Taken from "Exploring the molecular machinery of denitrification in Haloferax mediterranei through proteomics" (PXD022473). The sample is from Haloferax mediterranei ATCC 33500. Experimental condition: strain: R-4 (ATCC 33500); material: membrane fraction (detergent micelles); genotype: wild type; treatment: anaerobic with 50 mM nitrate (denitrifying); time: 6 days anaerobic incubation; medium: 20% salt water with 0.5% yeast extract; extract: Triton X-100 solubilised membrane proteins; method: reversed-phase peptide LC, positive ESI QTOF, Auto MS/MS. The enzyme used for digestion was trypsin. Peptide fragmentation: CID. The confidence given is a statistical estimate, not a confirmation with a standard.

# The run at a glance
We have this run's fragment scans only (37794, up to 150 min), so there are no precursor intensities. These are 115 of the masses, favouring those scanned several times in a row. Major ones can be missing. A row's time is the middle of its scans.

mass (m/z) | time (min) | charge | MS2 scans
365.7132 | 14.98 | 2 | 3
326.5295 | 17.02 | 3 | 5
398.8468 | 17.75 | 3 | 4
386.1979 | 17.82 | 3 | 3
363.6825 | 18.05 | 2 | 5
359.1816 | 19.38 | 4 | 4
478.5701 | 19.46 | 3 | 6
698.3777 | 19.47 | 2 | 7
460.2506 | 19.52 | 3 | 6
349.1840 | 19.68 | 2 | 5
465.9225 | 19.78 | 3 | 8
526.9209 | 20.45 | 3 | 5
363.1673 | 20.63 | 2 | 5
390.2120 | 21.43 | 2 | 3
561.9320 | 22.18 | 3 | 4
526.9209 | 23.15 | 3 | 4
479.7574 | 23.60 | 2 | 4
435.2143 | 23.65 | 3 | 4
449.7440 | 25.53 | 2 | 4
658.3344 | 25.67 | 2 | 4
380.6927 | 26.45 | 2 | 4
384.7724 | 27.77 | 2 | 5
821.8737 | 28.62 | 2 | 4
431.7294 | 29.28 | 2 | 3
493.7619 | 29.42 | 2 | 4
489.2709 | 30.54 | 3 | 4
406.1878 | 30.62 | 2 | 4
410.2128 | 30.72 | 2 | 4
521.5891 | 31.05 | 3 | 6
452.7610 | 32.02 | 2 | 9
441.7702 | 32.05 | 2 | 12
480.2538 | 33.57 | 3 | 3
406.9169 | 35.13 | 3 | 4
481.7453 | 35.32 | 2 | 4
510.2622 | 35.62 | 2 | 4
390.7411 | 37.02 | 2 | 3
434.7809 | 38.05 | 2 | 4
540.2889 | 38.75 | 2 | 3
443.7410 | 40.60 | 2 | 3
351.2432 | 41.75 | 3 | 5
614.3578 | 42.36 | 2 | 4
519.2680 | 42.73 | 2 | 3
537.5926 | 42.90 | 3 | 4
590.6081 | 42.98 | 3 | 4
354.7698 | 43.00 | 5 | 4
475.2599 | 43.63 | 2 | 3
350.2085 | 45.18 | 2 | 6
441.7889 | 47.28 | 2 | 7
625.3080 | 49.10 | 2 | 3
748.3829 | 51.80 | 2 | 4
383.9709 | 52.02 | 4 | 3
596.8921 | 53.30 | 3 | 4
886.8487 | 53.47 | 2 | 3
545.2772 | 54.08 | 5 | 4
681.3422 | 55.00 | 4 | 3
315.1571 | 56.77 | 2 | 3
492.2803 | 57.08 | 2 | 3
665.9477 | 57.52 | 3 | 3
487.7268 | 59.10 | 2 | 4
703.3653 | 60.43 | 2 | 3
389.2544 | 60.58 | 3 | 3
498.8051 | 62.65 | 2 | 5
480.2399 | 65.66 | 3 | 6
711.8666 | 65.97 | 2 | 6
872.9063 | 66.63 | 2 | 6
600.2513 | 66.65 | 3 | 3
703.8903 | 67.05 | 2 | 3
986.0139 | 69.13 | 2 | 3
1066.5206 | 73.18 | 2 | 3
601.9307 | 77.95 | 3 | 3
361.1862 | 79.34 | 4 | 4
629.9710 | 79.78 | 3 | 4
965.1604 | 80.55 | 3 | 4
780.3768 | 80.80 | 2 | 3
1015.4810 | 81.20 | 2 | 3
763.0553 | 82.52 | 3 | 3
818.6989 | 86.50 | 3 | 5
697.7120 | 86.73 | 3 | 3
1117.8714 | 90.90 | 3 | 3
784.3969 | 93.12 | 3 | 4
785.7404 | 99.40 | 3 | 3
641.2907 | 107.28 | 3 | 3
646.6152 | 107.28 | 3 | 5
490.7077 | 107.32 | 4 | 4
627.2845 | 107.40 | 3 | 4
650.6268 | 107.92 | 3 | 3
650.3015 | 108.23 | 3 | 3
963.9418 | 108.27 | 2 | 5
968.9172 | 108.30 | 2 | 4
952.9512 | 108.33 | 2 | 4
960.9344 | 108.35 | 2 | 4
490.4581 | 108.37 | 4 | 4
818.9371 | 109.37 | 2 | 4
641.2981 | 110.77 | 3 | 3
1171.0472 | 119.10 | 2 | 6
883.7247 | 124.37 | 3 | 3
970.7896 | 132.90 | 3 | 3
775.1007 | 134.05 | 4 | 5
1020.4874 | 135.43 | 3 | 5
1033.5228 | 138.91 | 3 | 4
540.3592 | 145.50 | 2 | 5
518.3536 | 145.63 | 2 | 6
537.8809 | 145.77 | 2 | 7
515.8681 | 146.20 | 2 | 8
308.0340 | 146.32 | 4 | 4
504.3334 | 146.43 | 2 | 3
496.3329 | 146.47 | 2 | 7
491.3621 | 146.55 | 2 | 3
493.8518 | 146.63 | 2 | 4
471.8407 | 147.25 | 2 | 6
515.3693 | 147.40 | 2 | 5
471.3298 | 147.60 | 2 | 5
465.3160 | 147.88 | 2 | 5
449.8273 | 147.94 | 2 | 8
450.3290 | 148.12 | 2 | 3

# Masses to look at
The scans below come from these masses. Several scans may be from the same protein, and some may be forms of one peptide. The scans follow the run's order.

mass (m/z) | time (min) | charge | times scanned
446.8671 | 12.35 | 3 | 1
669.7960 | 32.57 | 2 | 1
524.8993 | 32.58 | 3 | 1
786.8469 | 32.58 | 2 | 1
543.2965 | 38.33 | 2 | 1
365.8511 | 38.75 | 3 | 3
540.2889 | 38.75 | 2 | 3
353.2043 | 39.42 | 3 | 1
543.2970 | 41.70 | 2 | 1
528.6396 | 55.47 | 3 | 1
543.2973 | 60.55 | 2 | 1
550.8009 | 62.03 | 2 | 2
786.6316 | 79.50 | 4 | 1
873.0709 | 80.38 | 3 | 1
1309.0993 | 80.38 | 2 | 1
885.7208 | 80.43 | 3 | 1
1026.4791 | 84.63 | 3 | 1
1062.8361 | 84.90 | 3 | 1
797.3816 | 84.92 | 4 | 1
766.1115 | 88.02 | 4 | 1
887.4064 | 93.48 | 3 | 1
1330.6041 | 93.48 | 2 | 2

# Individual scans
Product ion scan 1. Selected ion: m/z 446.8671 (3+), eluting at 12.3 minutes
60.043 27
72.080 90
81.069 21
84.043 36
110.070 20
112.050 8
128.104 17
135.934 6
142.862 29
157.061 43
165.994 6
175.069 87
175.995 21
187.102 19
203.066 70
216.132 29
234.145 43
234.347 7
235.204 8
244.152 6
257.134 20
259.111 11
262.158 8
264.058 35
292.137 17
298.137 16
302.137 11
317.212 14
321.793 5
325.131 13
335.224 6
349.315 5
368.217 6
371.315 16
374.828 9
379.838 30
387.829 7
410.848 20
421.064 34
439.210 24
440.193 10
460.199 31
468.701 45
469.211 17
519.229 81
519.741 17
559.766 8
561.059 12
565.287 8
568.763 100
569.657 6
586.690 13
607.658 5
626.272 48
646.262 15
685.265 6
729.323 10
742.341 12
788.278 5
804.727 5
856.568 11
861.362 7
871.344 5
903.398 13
Top candidate: SDVTGHEYTDSK - 0.98
Fragment matches: 568.763 [y10++]; 72.080 [imm(V)]; 175.069 [a2]; 519.229 [y9++]; 203.066 [b2]; 626.272 [y11++]; 468.701 [y8++]; 234.145 [y2]; 84.043 [imm(E-H2O)]; 460.199 [b5]; 216.132 [y2-H2O]; 60.043 [a1]; 110.070 [imm(H)]; 298.137 [y5-H2O++]; 302.137 [b3]; 440.193 [y7++]; 559.766 [y10-H2O++]; 861.362 [y7-H2O]; 871.344 [b8-H2O]

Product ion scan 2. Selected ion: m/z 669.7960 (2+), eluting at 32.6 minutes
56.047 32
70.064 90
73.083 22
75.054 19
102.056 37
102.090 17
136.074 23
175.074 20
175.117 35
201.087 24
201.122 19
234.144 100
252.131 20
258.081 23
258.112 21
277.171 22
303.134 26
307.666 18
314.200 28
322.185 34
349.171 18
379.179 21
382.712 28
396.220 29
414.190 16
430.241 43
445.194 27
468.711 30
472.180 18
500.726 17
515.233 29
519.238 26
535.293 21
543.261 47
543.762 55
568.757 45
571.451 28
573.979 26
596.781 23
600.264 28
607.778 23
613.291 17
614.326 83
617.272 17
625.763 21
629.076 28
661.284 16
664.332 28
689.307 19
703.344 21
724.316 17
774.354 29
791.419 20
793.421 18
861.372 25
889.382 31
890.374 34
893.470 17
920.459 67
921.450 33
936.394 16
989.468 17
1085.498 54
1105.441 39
The same neutral mass as scan 1, in a different charge state, but 20 min later. Recurring here: scan 1's y2, y8++, y9++ and y10++.
Top candidate: SDVTGHEYTDSK - 0.98
Fragment matches: 234.144 [y2]; 568.757 [y10++]; 1105.441 [b10]; 102.056 [imm(E)]; 889.382 [b8]; 468.711 [y8++]; 445.194 [b8++]; 519.238 [y9++]; 861.372 [y7-H2O]; 136.074 [imm(Y)]; 175.074 [a2]; 349.171 [y3]; 613.291 [y5]; 617.272 [y11-H2O++]; 724.316 [y6-H2O]; 936.394 [y8]; 661.284 [parent-NH3++]

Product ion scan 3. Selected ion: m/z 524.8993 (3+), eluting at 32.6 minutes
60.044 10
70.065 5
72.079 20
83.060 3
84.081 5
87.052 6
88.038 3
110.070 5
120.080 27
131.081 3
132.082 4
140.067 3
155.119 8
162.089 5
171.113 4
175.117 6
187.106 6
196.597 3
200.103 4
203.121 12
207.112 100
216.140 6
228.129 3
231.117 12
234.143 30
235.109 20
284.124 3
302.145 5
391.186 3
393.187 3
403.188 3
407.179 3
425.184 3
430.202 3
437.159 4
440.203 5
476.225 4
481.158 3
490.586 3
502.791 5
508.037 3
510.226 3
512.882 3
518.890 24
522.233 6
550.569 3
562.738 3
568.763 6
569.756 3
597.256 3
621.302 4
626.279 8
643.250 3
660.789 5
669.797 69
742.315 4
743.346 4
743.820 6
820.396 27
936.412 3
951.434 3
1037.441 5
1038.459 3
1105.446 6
Relative to scan 1, the neutral mass is about 234.10 Da heavier. The peaks in common include that scan's y2, y7++, y10++ and y11++. Shifted by that mass: that scan's b2 to 437.159 (b4 here).
Top candidate: SFSDVTGHEYTDSK - 0.99
Fragment matches: 207.112 [a2]; 669.797 [y12++]; 234.143 [y2]; 120.080 [imm(F)]; 518.890 [parent-H2O+++]; 235.109 [b2]; 72.079 [imm(V)]; 60.044 [a1]; 626.279 [y11++]; 1105.446 [b10-H2O]; 568.763 [y10++]; 84.081 [imm(K-NH3)]; 110.070 [imm(H)]; 660.789 [y12-H2O++]; 440.203 [y7++]; 1037.441 [y9]; 742.315 [y6]; 437.159 [b4]; 936.412 [y8]; 407.179 [b8-H2O++]; 510.226 [y9-H2O++]; 88.038 [imm(D)]

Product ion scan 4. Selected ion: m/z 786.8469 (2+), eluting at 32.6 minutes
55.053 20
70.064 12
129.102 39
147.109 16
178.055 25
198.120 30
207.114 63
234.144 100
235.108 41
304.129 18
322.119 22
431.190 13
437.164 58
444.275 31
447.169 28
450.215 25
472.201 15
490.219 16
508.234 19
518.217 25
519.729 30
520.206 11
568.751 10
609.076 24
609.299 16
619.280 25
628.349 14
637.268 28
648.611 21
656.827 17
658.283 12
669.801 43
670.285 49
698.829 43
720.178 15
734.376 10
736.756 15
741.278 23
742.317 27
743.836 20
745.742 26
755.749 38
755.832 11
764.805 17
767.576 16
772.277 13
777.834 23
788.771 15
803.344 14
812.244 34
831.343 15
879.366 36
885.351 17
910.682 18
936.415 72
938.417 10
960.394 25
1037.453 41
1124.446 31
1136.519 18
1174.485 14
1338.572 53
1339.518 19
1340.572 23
The same neutral mass as scan 3, at another charge and at about the same time. Shared peaks include scan 3's b2, b4, y2, y6, y8, y9 and y12++.
Top candidate: SFSDVTGHEYTDSK - 0.99
Fragment matches: 234.144 [y2]; 936.415 [y8]; 207.114 [a2]; 437.164 [b4]; 1338.572 [y12]; 670.285 [b12++]; 669.801 [y12++]; 235.108 [b2]; 1037.453 [y9]; 129.102 [y1-H2O]; 742.317 [y6]; 619.280 [b6-H2O]; 960.394 [b9]; 518.217 [b5-H2O]; 450.215 [y4]; 777.834 [parent-H2O++]; 1339.518 [b12]; 304.129 [b3-H2O]; 1136.519 [y10]; 431.190 [y7-H2O++]

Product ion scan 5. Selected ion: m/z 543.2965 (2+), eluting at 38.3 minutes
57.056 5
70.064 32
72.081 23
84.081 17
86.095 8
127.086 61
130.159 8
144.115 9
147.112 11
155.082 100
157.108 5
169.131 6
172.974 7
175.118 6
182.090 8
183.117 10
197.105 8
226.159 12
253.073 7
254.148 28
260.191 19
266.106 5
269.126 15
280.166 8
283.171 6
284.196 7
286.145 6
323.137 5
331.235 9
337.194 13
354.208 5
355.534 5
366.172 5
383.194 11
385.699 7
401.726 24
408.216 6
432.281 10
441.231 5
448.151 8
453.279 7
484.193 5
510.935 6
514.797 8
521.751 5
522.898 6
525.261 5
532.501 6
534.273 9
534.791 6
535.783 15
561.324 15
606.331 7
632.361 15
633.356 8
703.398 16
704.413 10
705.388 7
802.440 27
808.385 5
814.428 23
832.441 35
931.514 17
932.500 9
Top candidate: GPVT(fo)AAETAIK - 0.90
Fragment matches: 155.082 [b2]; 127.086 [a2]; 832.441 [y8]; 70.064 [imm(P)]; 254.148 [b3]; 72.081 [imm(V)]; 814.428 [y8-H2O]; 84.081 [imm(K-NH3)]; 931.514 [y9]; 703.398 [y7]; 561.324 [y5]; 632.361 [y6]; 226.159 [a3]; 383.194 [b4]; 147.112 [y1]; 432.281 [y4]; 331.235 [y3]; 86.095 [imm(L/I)]; 534.791 [parent-NH3++]; 408.216 [y8-NH3++]; 808.385 [b9-H2O]; 525.261 [b6]

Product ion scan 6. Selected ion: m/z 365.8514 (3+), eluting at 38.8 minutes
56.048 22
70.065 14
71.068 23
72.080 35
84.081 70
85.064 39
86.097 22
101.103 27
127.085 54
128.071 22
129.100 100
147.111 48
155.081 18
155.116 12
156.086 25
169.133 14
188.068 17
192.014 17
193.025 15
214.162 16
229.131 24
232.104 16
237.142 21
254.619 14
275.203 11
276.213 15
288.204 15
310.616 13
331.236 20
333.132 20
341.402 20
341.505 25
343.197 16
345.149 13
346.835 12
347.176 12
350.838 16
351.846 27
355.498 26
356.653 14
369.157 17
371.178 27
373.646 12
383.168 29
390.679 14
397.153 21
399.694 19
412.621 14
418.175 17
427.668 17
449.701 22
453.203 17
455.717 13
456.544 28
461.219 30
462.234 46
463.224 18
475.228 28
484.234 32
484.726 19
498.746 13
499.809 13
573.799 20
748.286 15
Top candidate: unidentified

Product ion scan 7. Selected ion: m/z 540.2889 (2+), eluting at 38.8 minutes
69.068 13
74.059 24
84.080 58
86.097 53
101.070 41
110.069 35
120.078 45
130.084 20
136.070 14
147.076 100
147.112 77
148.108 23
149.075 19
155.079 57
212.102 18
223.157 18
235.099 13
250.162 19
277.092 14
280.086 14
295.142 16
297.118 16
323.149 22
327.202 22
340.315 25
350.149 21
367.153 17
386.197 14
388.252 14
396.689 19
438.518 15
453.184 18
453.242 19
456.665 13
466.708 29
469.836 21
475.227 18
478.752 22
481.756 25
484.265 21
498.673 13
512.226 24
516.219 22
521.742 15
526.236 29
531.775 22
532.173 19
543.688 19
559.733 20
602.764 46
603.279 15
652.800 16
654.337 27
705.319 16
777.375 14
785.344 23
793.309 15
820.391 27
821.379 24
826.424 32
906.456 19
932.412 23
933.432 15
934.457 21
Relative to scan 5, this peptide measures about 6.02 Da lighter. Shared peaks include scan 5's b2 and y1. Shifted by that mass: that scan's y8 to 826.424.
Top candidate: GPVTAAETAIK plus a sodium ion in place of a proton (+21.982 Da), site not determined - 0.90
Fragment matches: 147.112 [y1]; 84.080 [imm(K-NH3)]; 155.079 [b2]; 86.097 [imm(L/I)]; 826.424 [y8]; 654.337 [y6]; 820.391 [b9]; 74.059 [imm(T)]; 531.775 [parent-NH3++]; 130.084 [y1-NH3]

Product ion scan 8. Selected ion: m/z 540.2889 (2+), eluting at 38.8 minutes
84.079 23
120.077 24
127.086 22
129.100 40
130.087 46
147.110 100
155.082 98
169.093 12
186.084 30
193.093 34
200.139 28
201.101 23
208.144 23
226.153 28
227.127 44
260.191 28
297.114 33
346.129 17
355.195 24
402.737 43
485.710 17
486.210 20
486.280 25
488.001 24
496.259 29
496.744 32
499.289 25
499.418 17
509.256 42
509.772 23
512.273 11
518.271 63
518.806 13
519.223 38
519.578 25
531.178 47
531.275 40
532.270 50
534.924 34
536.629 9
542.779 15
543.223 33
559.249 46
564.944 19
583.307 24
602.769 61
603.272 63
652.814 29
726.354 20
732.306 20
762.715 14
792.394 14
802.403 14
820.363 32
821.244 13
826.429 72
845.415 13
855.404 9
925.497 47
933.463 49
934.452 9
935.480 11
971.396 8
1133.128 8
The same precursor as scan 7 and at about the same time. The peaks in common include that scan's b2, y1 and y8.
Top candidate: GPVTAAETAIK + a sodium ion in place of a proton (+21.982 Da) (site open) - 0.90
Fragment matches: 147.110 [y1]; 155.082 [b2]; 826.429 [y8]; 933.463 [b10]; 925.497 [y9]; 130.087 [y1-NH3]; 531.275 [parent-H2O++]; 226.153 [a3]; 583.307 [y5]; 355.195 [b4]; 127.086 [a2]

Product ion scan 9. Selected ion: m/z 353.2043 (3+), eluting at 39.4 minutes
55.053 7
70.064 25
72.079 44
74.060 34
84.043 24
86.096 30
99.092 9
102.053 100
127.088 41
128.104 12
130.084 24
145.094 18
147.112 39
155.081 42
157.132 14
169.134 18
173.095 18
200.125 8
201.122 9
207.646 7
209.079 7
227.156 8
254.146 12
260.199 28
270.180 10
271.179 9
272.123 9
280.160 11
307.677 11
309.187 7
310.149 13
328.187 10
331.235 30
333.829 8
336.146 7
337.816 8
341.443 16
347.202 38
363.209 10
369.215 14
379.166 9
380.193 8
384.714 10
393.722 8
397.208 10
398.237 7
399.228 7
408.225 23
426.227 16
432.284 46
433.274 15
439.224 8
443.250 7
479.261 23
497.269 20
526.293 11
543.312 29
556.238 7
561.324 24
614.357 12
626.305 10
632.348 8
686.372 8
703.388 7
Compared with scan 8, the neutral mass is about 21.97 Da lighter. The peaks in common include scan 8's b2 and y1. Shifted by that mass: scan 8's y5 to 561.324.
Top candidate: GPVTAAETAIK - 0.99
Fragment matches: 102.053 [imm(E)]; 432.284 [y4]; 72.079 [imm(V)]; 155.081 [b2]; 127.088 [a2]; 147.112 [y1]; 347.202 [parent-H2O+++]; 74.060 [y1++]; 86.096 [imm(L/I)]; 331.235 [y3]; 543.312 [y5-H2O]; 260.199 [y2]; 70.064 [imm(P)]; 130.084 [y1-NH3]; 561.324 [y5]; 84.043 [imm(E-H2O)]; 408.225 [b5-H2O]; 479.261 [b6-H2O]; 497.269 [b6]; 426.227 [b5]; 254.146 [b3]; 614.357 [y6-H2O]; 307.677 [y6-H2O++]; 626.305 [b7]; 201.122 [internal VT]; 272.123 [internal AAE]; 632.348 [y6]; 686.372 [y7-NH3]; 393.722 [y8-H2O++]; 443.250 [y9-H2O++]; 398.237 [a5]; 703.388 [y7]

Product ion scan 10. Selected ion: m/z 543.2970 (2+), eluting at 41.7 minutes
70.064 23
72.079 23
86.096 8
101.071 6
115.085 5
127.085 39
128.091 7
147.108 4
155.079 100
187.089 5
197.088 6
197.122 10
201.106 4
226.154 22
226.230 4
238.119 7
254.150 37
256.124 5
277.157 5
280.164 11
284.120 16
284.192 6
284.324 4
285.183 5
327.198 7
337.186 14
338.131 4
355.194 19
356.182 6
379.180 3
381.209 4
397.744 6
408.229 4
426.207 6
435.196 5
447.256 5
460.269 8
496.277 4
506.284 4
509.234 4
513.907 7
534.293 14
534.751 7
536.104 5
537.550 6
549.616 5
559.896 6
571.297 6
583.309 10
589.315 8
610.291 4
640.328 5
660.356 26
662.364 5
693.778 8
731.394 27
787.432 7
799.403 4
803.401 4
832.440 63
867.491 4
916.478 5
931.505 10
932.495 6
The same precursor as scan 5, but 3 min later. A modification may sit on another residue here, which would move the fragments between the two sites. Shared peaks include that scan's b2, b3, y8 and y9.
Top candidate: GPVTAAET(fo)AIK - 0.85
Fragment matches: 155.079 [b2]; 832.440 [y8]; 127.085 [a2]; 254.150 [b3]; 731.394 [y7]; 660.356 [y6]; 70.064 [imm(P)]; 72.079 [imm(V)]; 226.154 [a3]; 355.194 [b4]; 337.186 [b4-H2O]; 534.293 [parent-H2O++]; 931.505 [y9]; 589.315 [y5]; 460.269 [y4]; 86.096 [imm(L/I)]; 327.198 [a4]; 408.229 [b5-H2O]

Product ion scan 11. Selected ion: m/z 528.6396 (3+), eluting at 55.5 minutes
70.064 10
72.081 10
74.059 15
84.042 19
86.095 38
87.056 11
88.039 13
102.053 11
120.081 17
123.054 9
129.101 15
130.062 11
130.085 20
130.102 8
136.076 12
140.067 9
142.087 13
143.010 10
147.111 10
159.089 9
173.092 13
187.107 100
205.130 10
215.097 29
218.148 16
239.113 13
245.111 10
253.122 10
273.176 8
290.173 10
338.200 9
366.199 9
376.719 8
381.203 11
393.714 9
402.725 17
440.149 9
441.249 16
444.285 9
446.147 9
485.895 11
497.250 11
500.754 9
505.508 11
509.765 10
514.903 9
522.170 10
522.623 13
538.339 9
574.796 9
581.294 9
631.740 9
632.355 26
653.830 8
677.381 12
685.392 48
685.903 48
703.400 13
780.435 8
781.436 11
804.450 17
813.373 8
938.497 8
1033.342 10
Relative to scan 9, this peptide measures about 526.31 Da heavier. Shared peaks include that scan's y1, y1++, y6 and y7. Shifted by that mass: that scan's b3 to 780.435 (b8 here).
Top candidate: DVGVRGPVTAAETAIK - 0.90
Fragment matches: 187.107 [a2]; 685.392 [y14++]; 86.095 [imm(L/I)]; 632.355 [y6]; 130.085 [y1-NH3]; 402.725 [y8++]; 804.450 [y8]; 441.249 [b9++]; 129.101 [y1-H2O]; 74.059 [y1++]; 88.039 [a1]; 703.400 [y7]; 173.092 [internal TA]; 522.623 [parent-H2O+++]; 72.081 [imm(V)]; 147.111 [y1]; 70.064 [imm(P)]; 393.714 [y8-H2O++]; 653.830 [b14-H2O++]; 780.435 [b8]

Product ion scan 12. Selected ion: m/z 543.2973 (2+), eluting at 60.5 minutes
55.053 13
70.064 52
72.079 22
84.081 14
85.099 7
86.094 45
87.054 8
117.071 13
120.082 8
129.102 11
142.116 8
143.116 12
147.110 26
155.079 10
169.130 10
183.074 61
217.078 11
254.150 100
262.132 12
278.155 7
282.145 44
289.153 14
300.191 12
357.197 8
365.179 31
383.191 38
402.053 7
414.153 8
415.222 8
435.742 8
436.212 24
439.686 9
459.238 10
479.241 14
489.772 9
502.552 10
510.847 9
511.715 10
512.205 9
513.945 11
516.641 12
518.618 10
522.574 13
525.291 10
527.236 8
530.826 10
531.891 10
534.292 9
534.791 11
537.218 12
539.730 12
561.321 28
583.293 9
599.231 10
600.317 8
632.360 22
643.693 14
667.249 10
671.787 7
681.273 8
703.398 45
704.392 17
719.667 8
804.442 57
The same precursor as scan 5, but 22 min later. A modification may sit on another residue here, which would move the fragments between the two sites. Recurring here: that scan's b4, y1, y5, y6 and y7.
Top candidate: (fo)-GPVTAAETAIK - 0.90
Fragment matches: 254.150 [a3]; 183.074 [b2]; 804.442 [y8]; 70.064 [imm(P)]; 86.094 [imm(L/I)]; 703.398 [y7]; 282.145 [b3]; 383.191 [b4]; 365.179 [b4-H2O]; 561.321 [y5]; 147.110 [y1]; 436.212 [b5-H2O]; 72.079 [imm(V)]; 632.360 [y6]; 84.081 [imm(K-NH3)]; 534.791 [parent-NH3++]; 129.102 [y1-H2O]; 155.079 [a2]; 534.292 [parent-H2O++]

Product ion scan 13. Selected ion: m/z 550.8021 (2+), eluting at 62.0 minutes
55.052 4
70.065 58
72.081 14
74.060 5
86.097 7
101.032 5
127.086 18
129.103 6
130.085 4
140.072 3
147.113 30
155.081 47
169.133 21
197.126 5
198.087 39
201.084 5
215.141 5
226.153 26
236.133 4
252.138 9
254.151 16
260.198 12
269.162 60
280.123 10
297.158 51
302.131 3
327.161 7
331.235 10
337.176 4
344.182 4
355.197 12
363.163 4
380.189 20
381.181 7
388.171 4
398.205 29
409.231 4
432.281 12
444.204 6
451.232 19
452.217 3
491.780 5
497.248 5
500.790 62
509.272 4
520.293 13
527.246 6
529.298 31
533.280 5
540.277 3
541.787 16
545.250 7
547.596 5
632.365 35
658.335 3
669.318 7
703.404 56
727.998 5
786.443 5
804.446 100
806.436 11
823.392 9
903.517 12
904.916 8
Compared with scan 9, the neutral mass is about 43.00 Da heavier. Recurring here: that scan's y1, y2, y3, y4 and y7. Moved by the same mass: that scan's b6 to 540.277, b7 to 669.318.
Top candidate: (carb)-GPVTAAETAIK - 0.90
Fragment matches: 804.446 [y8]; 500.790 [y10++]; 269.162 [a3]; 70.065 [imm(P)]; 703.404 [y7]; 297.158 [b3]; 198.087 [b2]; 632.365 [y6]; 147.113 [y1]; 398.205 [b4]; 380.189 [b4-H2O]; 451.232 [b5-H2O]; 541.787 [parent-H2O++]; 72.081 [imm(V)]; 903.517 [y9]; 432.281 [y4]; 260.198 [y2]; 331.235 [y3]; 823.392 [b9-H2O]; 86.097 [imm(L/I)]; 669.318 [b7]; 129.103 [y1-H2O]; 74.060 [imm(T)]; 491.780 [y10-H2O++]; 786.443 [y8-H2O]; 130.085 [y1-NH3]; 540.277 [b6]

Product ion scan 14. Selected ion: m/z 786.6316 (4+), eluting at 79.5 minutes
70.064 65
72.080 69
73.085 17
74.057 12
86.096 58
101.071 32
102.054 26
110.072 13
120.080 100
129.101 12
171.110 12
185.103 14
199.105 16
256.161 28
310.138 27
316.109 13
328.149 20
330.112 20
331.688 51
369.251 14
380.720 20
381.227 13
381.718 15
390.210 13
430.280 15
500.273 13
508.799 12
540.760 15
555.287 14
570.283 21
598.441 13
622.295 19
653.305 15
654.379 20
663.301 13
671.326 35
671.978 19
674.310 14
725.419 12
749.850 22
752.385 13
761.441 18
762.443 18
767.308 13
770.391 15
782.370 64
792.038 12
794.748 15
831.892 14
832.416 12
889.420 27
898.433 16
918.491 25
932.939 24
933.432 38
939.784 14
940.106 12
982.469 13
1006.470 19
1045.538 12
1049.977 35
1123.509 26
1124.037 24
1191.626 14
Top candidate: PTELETVQFSFSDVTGHEYTDSKDVGVR - 0.99
Fragment matches: 120.080 [imm(F)]; 72.080 [imm(V)]; 70.064 [imm(P)]; 782.370 [y14++]; 86.096 [imm(L/I)]; 933.432 [y17++ 13C]; 671.326 [b6]; 1049.977 [y19++]; 101.071 [imm(Q)]; 310.138 [b3-H2O]; 889.420 [y16++]; 102.054 [imm(E)]; 1123.509 [y20++]; 932.939 [y17++]; 570.283 [b5]; 380.720 [y7++]; 328.149 [b3]; 622.295 [y17+++]; 1006.470 [y18++]; 199.105 [b2]; 770.391 [b7]; 430.280 [y4]; 653.305 [b6-H2O]; 831.892 [y15++]; 110.072 [imm(H)]; 982.469 [y26+++]; 752.385 [b7-H2O]; 792.038 [y21+++]; 171.110 [a2]; 1045.538 [b9]

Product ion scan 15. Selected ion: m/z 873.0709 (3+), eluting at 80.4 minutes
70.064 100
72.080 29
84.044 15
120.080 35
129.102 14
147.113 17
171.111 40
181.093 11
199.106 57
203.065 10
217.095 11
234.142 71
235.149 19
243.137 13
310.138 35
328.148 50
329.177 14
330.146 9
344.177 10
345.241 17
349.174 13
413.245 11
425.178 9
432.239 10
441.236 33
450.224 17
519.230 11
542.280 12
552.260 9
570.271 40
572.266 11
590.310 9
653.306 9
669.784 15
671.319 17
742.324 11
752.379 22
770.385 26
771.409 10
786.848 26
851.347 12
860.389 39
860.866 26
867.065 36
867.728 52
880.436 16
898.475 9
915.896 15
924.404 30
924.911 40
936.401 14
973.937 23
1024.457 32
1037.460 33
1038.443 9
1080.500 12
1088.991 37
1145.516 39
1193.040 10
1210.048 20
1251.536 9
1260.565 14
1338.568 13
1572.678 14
Against scan 14, this peptide measures about 526.31 Da lighter. The peaks in common include scan 14's b2, b3, b5, b6 and b7. Moved by the same mass, divided by the ion's charge: scan 14's y14++ to 519.230 (y9++ here), y17++ to 669.784 (y12++ here).
Top candidate: PTELETVQFSFSDVTGHEYTDSK - 0.99
Fragment matches: 70.064 [imm(P)]; 234.142 [y2]; 199.106 [b2]; 328.148 [b3]; 924.911 [y16++ 13C]; 171.111 [a2]; 570.271 [b5]; 860.389 [y15++]; 1145.516 [y20++]; 1088.991 [y19++]; 867.065 [parent-H2O+++]; 310.138 [b3-H2O]; 120.080 [imm(F)]; 1037.460 [y9]; 441.236 [b4]; 1024.457 [y18++]; 924.404 [y16++]; 72.080 [imm(V)]; 786.848 [y14++]; 770.385 [b7]; 973.937 [y17++]; 752.379 [b7-H2O]; 1210.048 [y21++]; 671.319 [b6]; 450.224 [y4]; 147.113 [y1]; 880.436 [b8-H2O]; 669.784 [y12++]; 84.044 [imm(E-H2O)]; 915.896 [y16-NH3++]; 936.401 [y8]; 1260.565 [y22++]; 1572.678 [y14]; 129.102 [y1-H2O]; 1338.568 [y12]; 349.174 [y3]; 542.280 [a5]; 742.324 [y6]; 519.230 [y9++]; 203.065 [internal SD]; 344.177 [internal TEL]; 552.260 [b5-H2O]; 653.306 [b6-H2O]; 425.178 [internal TGHE]; 1251.536 [y11]

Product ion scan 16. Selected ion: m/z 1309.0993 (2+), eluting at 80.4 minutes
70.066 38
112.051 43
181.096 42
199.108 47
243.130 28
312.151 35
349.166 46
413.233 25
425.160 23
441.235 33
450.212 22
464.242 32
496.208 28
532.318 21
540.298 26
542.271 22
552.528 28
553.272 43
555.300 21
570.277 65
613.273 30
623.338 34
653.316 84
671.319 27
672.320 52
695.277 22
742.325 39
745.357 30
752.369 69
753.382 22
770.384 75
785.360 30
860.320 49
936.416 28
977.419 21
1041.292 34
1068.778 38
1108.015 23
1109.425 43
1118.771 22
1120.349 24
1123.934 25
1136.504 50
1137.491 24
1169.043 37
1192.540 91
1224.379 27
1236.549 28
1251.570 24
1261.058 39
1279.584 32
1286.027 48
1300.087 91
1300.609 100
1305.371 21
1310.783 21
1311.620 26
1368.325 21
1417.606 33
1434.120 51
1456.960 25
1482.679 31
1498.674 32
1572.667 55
The same neutral mass as scan 15, in a different charge state and at about the same time. Recurring here: scan 15's b5, b6, b7, y3, y4, y6, y8 and y14.
Top candidate: PTELETVQFSFSDVTGHEYTDSK - 0.99
Fragment matches: 1300.609 [parent-NH3++]; 1300.087 [parent-H2O++]; 1192.540 [b21++]; 653.316 [b6-H2O]; 770.384 [b7]; 752.369 [b7-H2O]; 570.277 [b5]; 1572.667 [y14]; 1136.504 [y10]; 199.108 [b2]; 349.166 [y3]; 181.096 [b2-H2O]; 742.325 [y6]; 70.066 [imm(P)]; 441.235 [b4]; 613.273 [y5]; 936.416 [y8]; 671.319 [b6]; 1251.570 [y11]; 450.212 [y4]

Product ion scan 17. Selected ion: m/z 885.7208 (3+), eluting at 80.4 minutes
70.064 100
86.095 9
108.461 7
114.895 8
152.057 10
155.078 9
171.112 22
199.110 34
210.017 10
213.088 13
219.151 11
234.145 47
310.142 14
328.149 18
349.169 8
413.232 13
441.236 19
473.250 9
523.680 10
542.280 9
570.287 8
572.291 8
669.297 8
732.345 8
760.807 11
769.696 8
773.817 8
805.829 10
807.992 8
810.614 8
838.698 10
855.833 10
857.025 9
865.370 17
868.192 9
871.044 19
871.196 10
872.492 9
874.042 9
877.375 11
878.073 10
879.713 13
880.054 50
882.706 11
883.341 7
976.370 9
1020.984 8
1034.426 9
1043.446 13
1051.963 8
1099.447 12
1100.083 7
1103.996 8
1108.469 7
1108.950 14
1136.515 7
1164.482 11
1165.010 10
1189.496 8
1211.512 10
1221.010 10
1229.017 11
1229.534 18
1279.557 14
Top candidate: PTELETVQFSFSDVTGHEYTDSK with a calcium ion in place of two protons (+37.947 Da) (unlocalised) - 0.40
Fragment matches: 70.064 [imm(P)]; 880.054 [parent-NH3+++]; 234.145 [y2]; 199.110 [b2]; 171.112 [a2]; 441.236 [b4]; 328.149 [b3]; 310.142 [b3-H2O]; 1279.557 [y22++]; 1043.446 [y18++]; 879.713 [parent-H2O+++]; 1099.447 [y19-NH3++]; 1164.482 [y20++]; 1229.017 [y21++]; 805.829 [y14++]; 1211.512 [b21++]; 542.280 [a5]; 86.095 [imm(L/I)]; 1034.426 [y18-H2O++]; 349.169 [y3]; 570.287 [b5]; 1136.515 [y10]

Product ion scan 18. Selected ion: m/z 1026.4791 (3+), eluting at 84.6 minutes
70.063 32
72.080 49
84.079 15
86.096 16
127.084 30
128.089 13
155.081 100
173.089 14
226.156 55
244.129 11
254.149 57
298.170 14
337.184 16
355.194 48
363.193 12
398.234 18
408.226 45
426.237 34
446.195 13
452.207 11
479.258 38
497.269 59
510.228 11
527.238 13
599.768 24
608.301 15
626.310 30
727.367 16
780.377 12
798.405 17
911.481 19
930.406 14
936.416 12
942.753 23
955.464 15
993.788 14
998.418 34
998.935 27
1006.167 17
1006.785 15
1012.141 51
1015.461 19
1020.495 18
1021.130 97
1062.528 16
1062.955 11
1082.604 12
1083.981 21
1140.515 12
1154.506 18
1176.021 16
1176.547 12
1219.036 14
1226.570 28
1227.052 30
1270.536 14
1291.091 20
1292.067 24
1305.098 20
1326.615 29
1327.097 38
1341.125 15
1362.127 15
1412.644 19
Top candidate: GPVTAAETAIK(carb)SFDIGYDGEDHHIM(ox)SEK - 0.40
Fragment matches: 155.081 [b2]; 497.269 [b6]; 254.149 [b3]; 226.156 [a3]; 72.080 [imm(V)]; 355.194 [b4]; 408.226 [b5-H2O]; 479.258 [b6-H2O]; 426.237 [b5]; 998.418 [y17++]; 70.063 [imm(P)]; 127.084 [a2]; 626.310 [b7]; 1326.615 [y23++]; 1226.570 [y21++]; 599.768 [y10++]; 1083.981 [y18++]; 1291.091 [y22++]; 911.481 [b10]; 1412.644 [y25++]; 1020.495 [parent-H2O+++]; 798.405 [b9]; 337.184 [b4-H2O]; 1176.021 [y20++]; 727.367 [b8]; 86.096 [imm(L/I)]; 608.301 [b7-H2O]; 1362.127 [y24++]; 173.089 [y3-H2O++]; 1219.036 [b23-H2O++]; 1082.604 [b11]; 363.193 [y3]; 1140.515 [y19++]; 780.377 [b9-H2O]; 510.228 [y4]; 244.129 [internal TAA]

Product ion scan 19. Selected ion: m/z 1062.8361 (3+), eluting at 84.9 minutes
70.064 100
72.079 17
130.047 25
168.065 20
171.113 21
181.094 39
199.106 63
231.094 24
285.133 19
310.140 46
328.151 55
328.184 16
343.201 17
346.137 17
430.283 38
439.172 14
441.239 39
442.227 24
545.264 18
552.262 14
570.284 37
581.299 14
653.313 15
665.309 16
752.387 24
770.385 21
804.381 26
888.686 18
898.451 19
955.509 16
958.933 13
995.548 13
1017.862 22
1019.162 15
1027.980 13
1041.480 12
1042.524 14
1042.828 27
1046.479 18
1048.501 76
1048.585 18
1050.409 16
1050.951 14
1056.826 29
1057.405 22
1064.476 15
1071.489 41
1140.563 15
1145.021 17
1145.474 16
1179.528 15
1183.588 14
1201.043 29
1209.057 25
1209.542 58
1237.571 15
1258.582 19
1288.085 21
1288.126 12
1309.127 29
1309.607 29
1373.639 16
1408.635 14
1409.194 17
Top candidate: none found

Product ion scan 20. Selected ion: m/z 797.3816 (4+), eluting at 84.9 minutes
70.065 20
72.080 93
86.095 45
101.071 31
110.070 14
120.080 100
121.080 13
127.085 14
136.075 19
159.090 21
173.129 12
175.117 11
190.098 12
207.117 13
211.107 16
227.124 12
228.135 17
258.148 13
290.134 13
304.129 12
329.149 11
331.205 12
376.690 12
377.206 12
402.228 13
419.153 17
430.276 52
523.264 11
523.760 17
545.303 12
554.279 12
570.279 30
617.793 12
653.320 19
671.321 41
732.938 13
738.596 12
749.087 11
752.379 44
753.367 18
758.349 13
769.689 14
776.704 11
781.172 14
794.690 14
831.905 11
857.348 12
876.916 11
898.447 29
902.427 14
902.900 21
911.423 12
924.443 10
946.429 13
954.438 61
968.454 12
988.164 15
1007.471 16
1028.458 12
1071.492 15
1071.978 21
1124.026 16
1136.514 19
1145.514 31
Top candidate: unidentified

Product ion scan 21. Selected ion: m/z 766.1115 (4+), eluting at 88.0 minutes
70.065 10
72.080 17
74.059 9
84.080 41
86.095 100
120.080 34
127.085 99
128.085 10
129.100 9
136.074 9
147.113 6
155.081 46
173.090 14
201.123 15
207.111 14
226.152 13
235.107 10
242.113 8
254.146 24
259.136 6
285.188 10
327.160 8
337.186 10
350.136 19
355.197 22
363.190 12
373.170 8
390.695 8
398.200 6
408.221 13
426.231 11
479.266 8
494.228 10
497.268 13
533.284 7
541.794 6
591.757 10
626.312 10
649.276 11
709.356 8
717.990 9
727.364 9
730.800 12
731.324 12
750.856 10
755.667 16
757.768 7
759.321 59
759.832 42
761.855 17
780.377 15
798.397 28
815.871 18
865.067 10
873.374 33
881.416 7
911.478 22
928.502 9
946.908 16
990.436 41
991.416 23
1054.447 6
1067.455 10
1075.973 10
Top candidate: none found

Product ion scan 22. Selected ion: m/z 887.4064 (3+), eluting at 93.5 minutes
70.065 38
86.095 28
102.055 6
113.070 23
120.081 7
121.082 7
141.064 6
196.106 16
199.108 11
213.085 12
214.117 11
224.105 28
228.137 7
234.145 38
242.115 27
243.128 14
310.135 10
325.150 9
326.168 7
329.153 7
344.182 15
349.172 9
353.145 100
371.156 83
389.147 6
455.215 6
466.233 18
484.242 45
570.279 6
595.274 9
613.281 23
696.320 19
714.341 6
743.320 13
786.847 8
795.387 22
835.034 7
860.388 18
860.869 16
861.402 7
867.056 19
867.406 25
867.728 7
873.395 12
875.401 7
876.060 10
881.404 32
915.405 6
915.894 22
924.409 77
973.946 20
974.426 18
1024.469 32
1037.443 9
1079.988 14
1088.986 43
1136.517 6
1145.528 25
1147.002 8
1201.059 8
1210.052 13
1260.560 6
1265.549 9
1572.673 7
Against scan 15, this peptide measures about 43.01 Da heavier. Shared peaks include scan 15's y14++, y15++, y16++, y17++, y19++, y20++, y21++ and y22++. Moved by the same mass: that scan's b2 to 242.115, b3 to 371.156, b4 to 484.242, b5 to 613.281, b6 to 714.341.
Top candidate: (carb)-PTELETVQFSFSDVTGHEYTDSK - 0.75
Fragment matches: 353.145 [b3-H2O]; 371.156 [b3]; 924.409 [y16++]; 484.242 [b4]; 1088.986 [y19++]; 234.145 [y2]; 70.065 [imm(P)]; 1024.469 [b18++]; 881.404 [parent-H2O+++]; 224.105 [b2-H2O]; 86.095 [imm(L/I)]; 242.115 [b2]; 1145.528 [y20++]; 113.070 [a1]; 613.281 [b5]; 915.894 [y16-NH3++]; 795.387 [b7-H2O]; 973.946 [y17++]; 696.320 [b6-H2O]; 466.233 [b4-H2O]; 860.388 [y15++]; 344.182 [internal TEL]; 1079.988 [y19-H2O++]; 1210.052 [y21++]; 743.320 [y13++]; 214.117 [a2]; 1037.443 [y9]; 595.274 [b5-H2O]; 349.172 [y3]; 786.847 [y14++]; 1201.059 [y21-H2O++]; 1572.673 [y14]; 120.081 [imm(F)]; 714.341 [b6]; 1136.517 [y10]; 141.064 [b1]; 1260.560 [y22++]; 915.405 [y16-H2O++]; 102.055 [imm(E)]

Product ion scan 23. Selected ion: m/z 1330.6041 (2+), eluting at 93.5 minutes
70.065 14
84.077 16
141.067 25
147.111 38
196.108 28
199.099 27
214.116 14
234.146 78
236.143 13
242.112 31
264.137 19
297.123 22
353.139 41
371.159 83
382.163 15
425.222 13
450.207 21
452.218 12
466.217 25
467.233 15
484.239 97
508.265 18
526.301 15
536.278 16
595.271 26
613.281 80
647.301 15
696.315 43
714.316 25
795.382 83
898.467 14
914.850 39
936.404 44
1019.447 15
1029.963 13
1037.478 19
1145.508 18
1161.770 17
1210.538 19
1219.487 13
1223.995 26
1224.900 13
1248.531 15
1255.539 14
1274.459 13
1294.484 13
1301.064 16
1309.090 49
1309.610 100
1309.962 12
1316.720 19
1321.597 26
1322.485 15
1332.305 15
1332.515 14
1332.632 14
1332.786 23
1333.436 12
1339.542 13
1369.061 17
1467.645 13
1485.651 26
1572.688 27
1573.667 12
Top candidate: (carb)-PTELETVQFSFSDVTGHEYTDSK - 0.40
Fragment matches: 484.239 [b4]; 371.159 [b3]; 795.382 [b7-H2O]; 613.281 [b5]; 234.146 [y2]; 936.404 [y8]; 696.315 [b6-H2O]; 353.139 [b3-H2O]; 147.111 [y1]; 242.112 [b2]; 1572.688 [y14]; 1321.597 [parent-H2O++]; 595.271 [b5-H2O]; 1485.651 [y13]; 141.067 [b1]; 1145.508 [y20++]; 1248.531 [b22-H2O++]; 1019.447 [y9-H2O]; 214.116 [a2]; 70.065 [imm(P)]; 1467.645 [y13-H2O]

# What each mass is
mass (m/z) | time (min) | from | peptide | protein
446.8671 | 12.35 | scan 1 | SDVTGHEYTDSK | Uncharacterized protein (I3R9Z8)
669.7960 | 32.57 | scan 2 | SDVTGHEYTDSK | Uncharacterized protein (I3R9Z8)
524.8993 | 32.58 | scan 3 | SFSDVTGHEYTDSK | Uncharacterized protein (I3R9Z8)
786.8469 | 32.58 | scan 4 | SFSDVTGHEYTDSK | Uncharacterized protein (I3R9Z8)
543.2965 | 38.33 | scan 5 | GPVT(fo)AAETAIK | Uncharacterized protein (I3R9Z8)
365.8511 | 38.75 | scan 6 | unlabelled | -
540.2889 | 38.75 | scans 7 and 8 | GPVTAAETAIK plus a sodium ion in place of a proton (+21.982 Da), site not determined | Uncharacterized protein (I3R9Z8)
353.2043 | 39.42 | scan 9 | GPVTAAETAIK | Uncharacterized protein (I3R9Z8)
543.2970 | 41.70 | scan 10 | GPVTAAET(fo)AIK | Uncharacterized protein (I3R9Z8)
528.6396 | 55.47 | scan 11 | DVGVRGPVTAAETAIK | Uncharacterized protein (I3R9Z8)
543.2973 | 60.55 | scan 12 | (fo)-GPVTAAETAIK | Uncharacterized protein (I3R9Z8)
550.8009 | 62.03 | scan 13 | (carb)-GPVTAAETAIK | Uncharacterized protein (I3R9Z8)
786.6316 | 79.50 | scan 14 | PTELETVQFSFSDVTGHEYTDSKDVGVR | Uncharacterized protein (I3R9Z8)
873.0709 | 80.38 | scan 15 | PTELETVQFSFSDVTGHEYTDSK | Uncharacterized protein (I3R9Z8)
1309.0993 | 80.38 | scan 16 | PTELETVQFSFSDVTGHEYTDSK | Uncharacterized protein (I3R9Z8)
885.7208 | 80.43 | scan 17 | PTELETVQFSFSDVTGHEYTDSK + a calcium ion in place of two protons (+37.947 Da) (site open) (only a guess) | Uncharacterized protein (I3R9Z8), if the peptide is right
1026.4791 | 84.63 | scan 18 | GPVTAAETAIK(carb)SFDIGYDGEDHHIM(ox)SEK (only a guess) | Uncharacterized protein (I3R9Z8), if the peptide is right
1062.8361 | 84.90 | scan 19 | unlabelled | -
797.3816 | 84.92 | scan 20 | unlabelled | -
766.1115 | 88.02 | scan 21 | unlabelled | -
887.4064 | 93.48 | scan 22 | (carb)-PTELETVQFSFSDVTGHEYTDSK (uncertain) | Uncharacterized protein (I3R9Z8), if the peptide is right
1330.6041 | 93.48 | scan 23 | (carb)-PTELETVQFSFSDVTGHEYTDSK (only a guess) | Uncharacterized protein (I3R9Z8), if the peptide is right

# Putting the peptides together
- Scans 1, 2, 3, 4, 5, 7, 8, 9, 10, 11, 12, 13, 14, 15 and 16: 6 peptides of Uncharacterized protein (HFX_5226, I3R9Z8). These scans cover residues 2-40 of its 101 residues. Scans 17, 18, 22 and 23 may belong here too.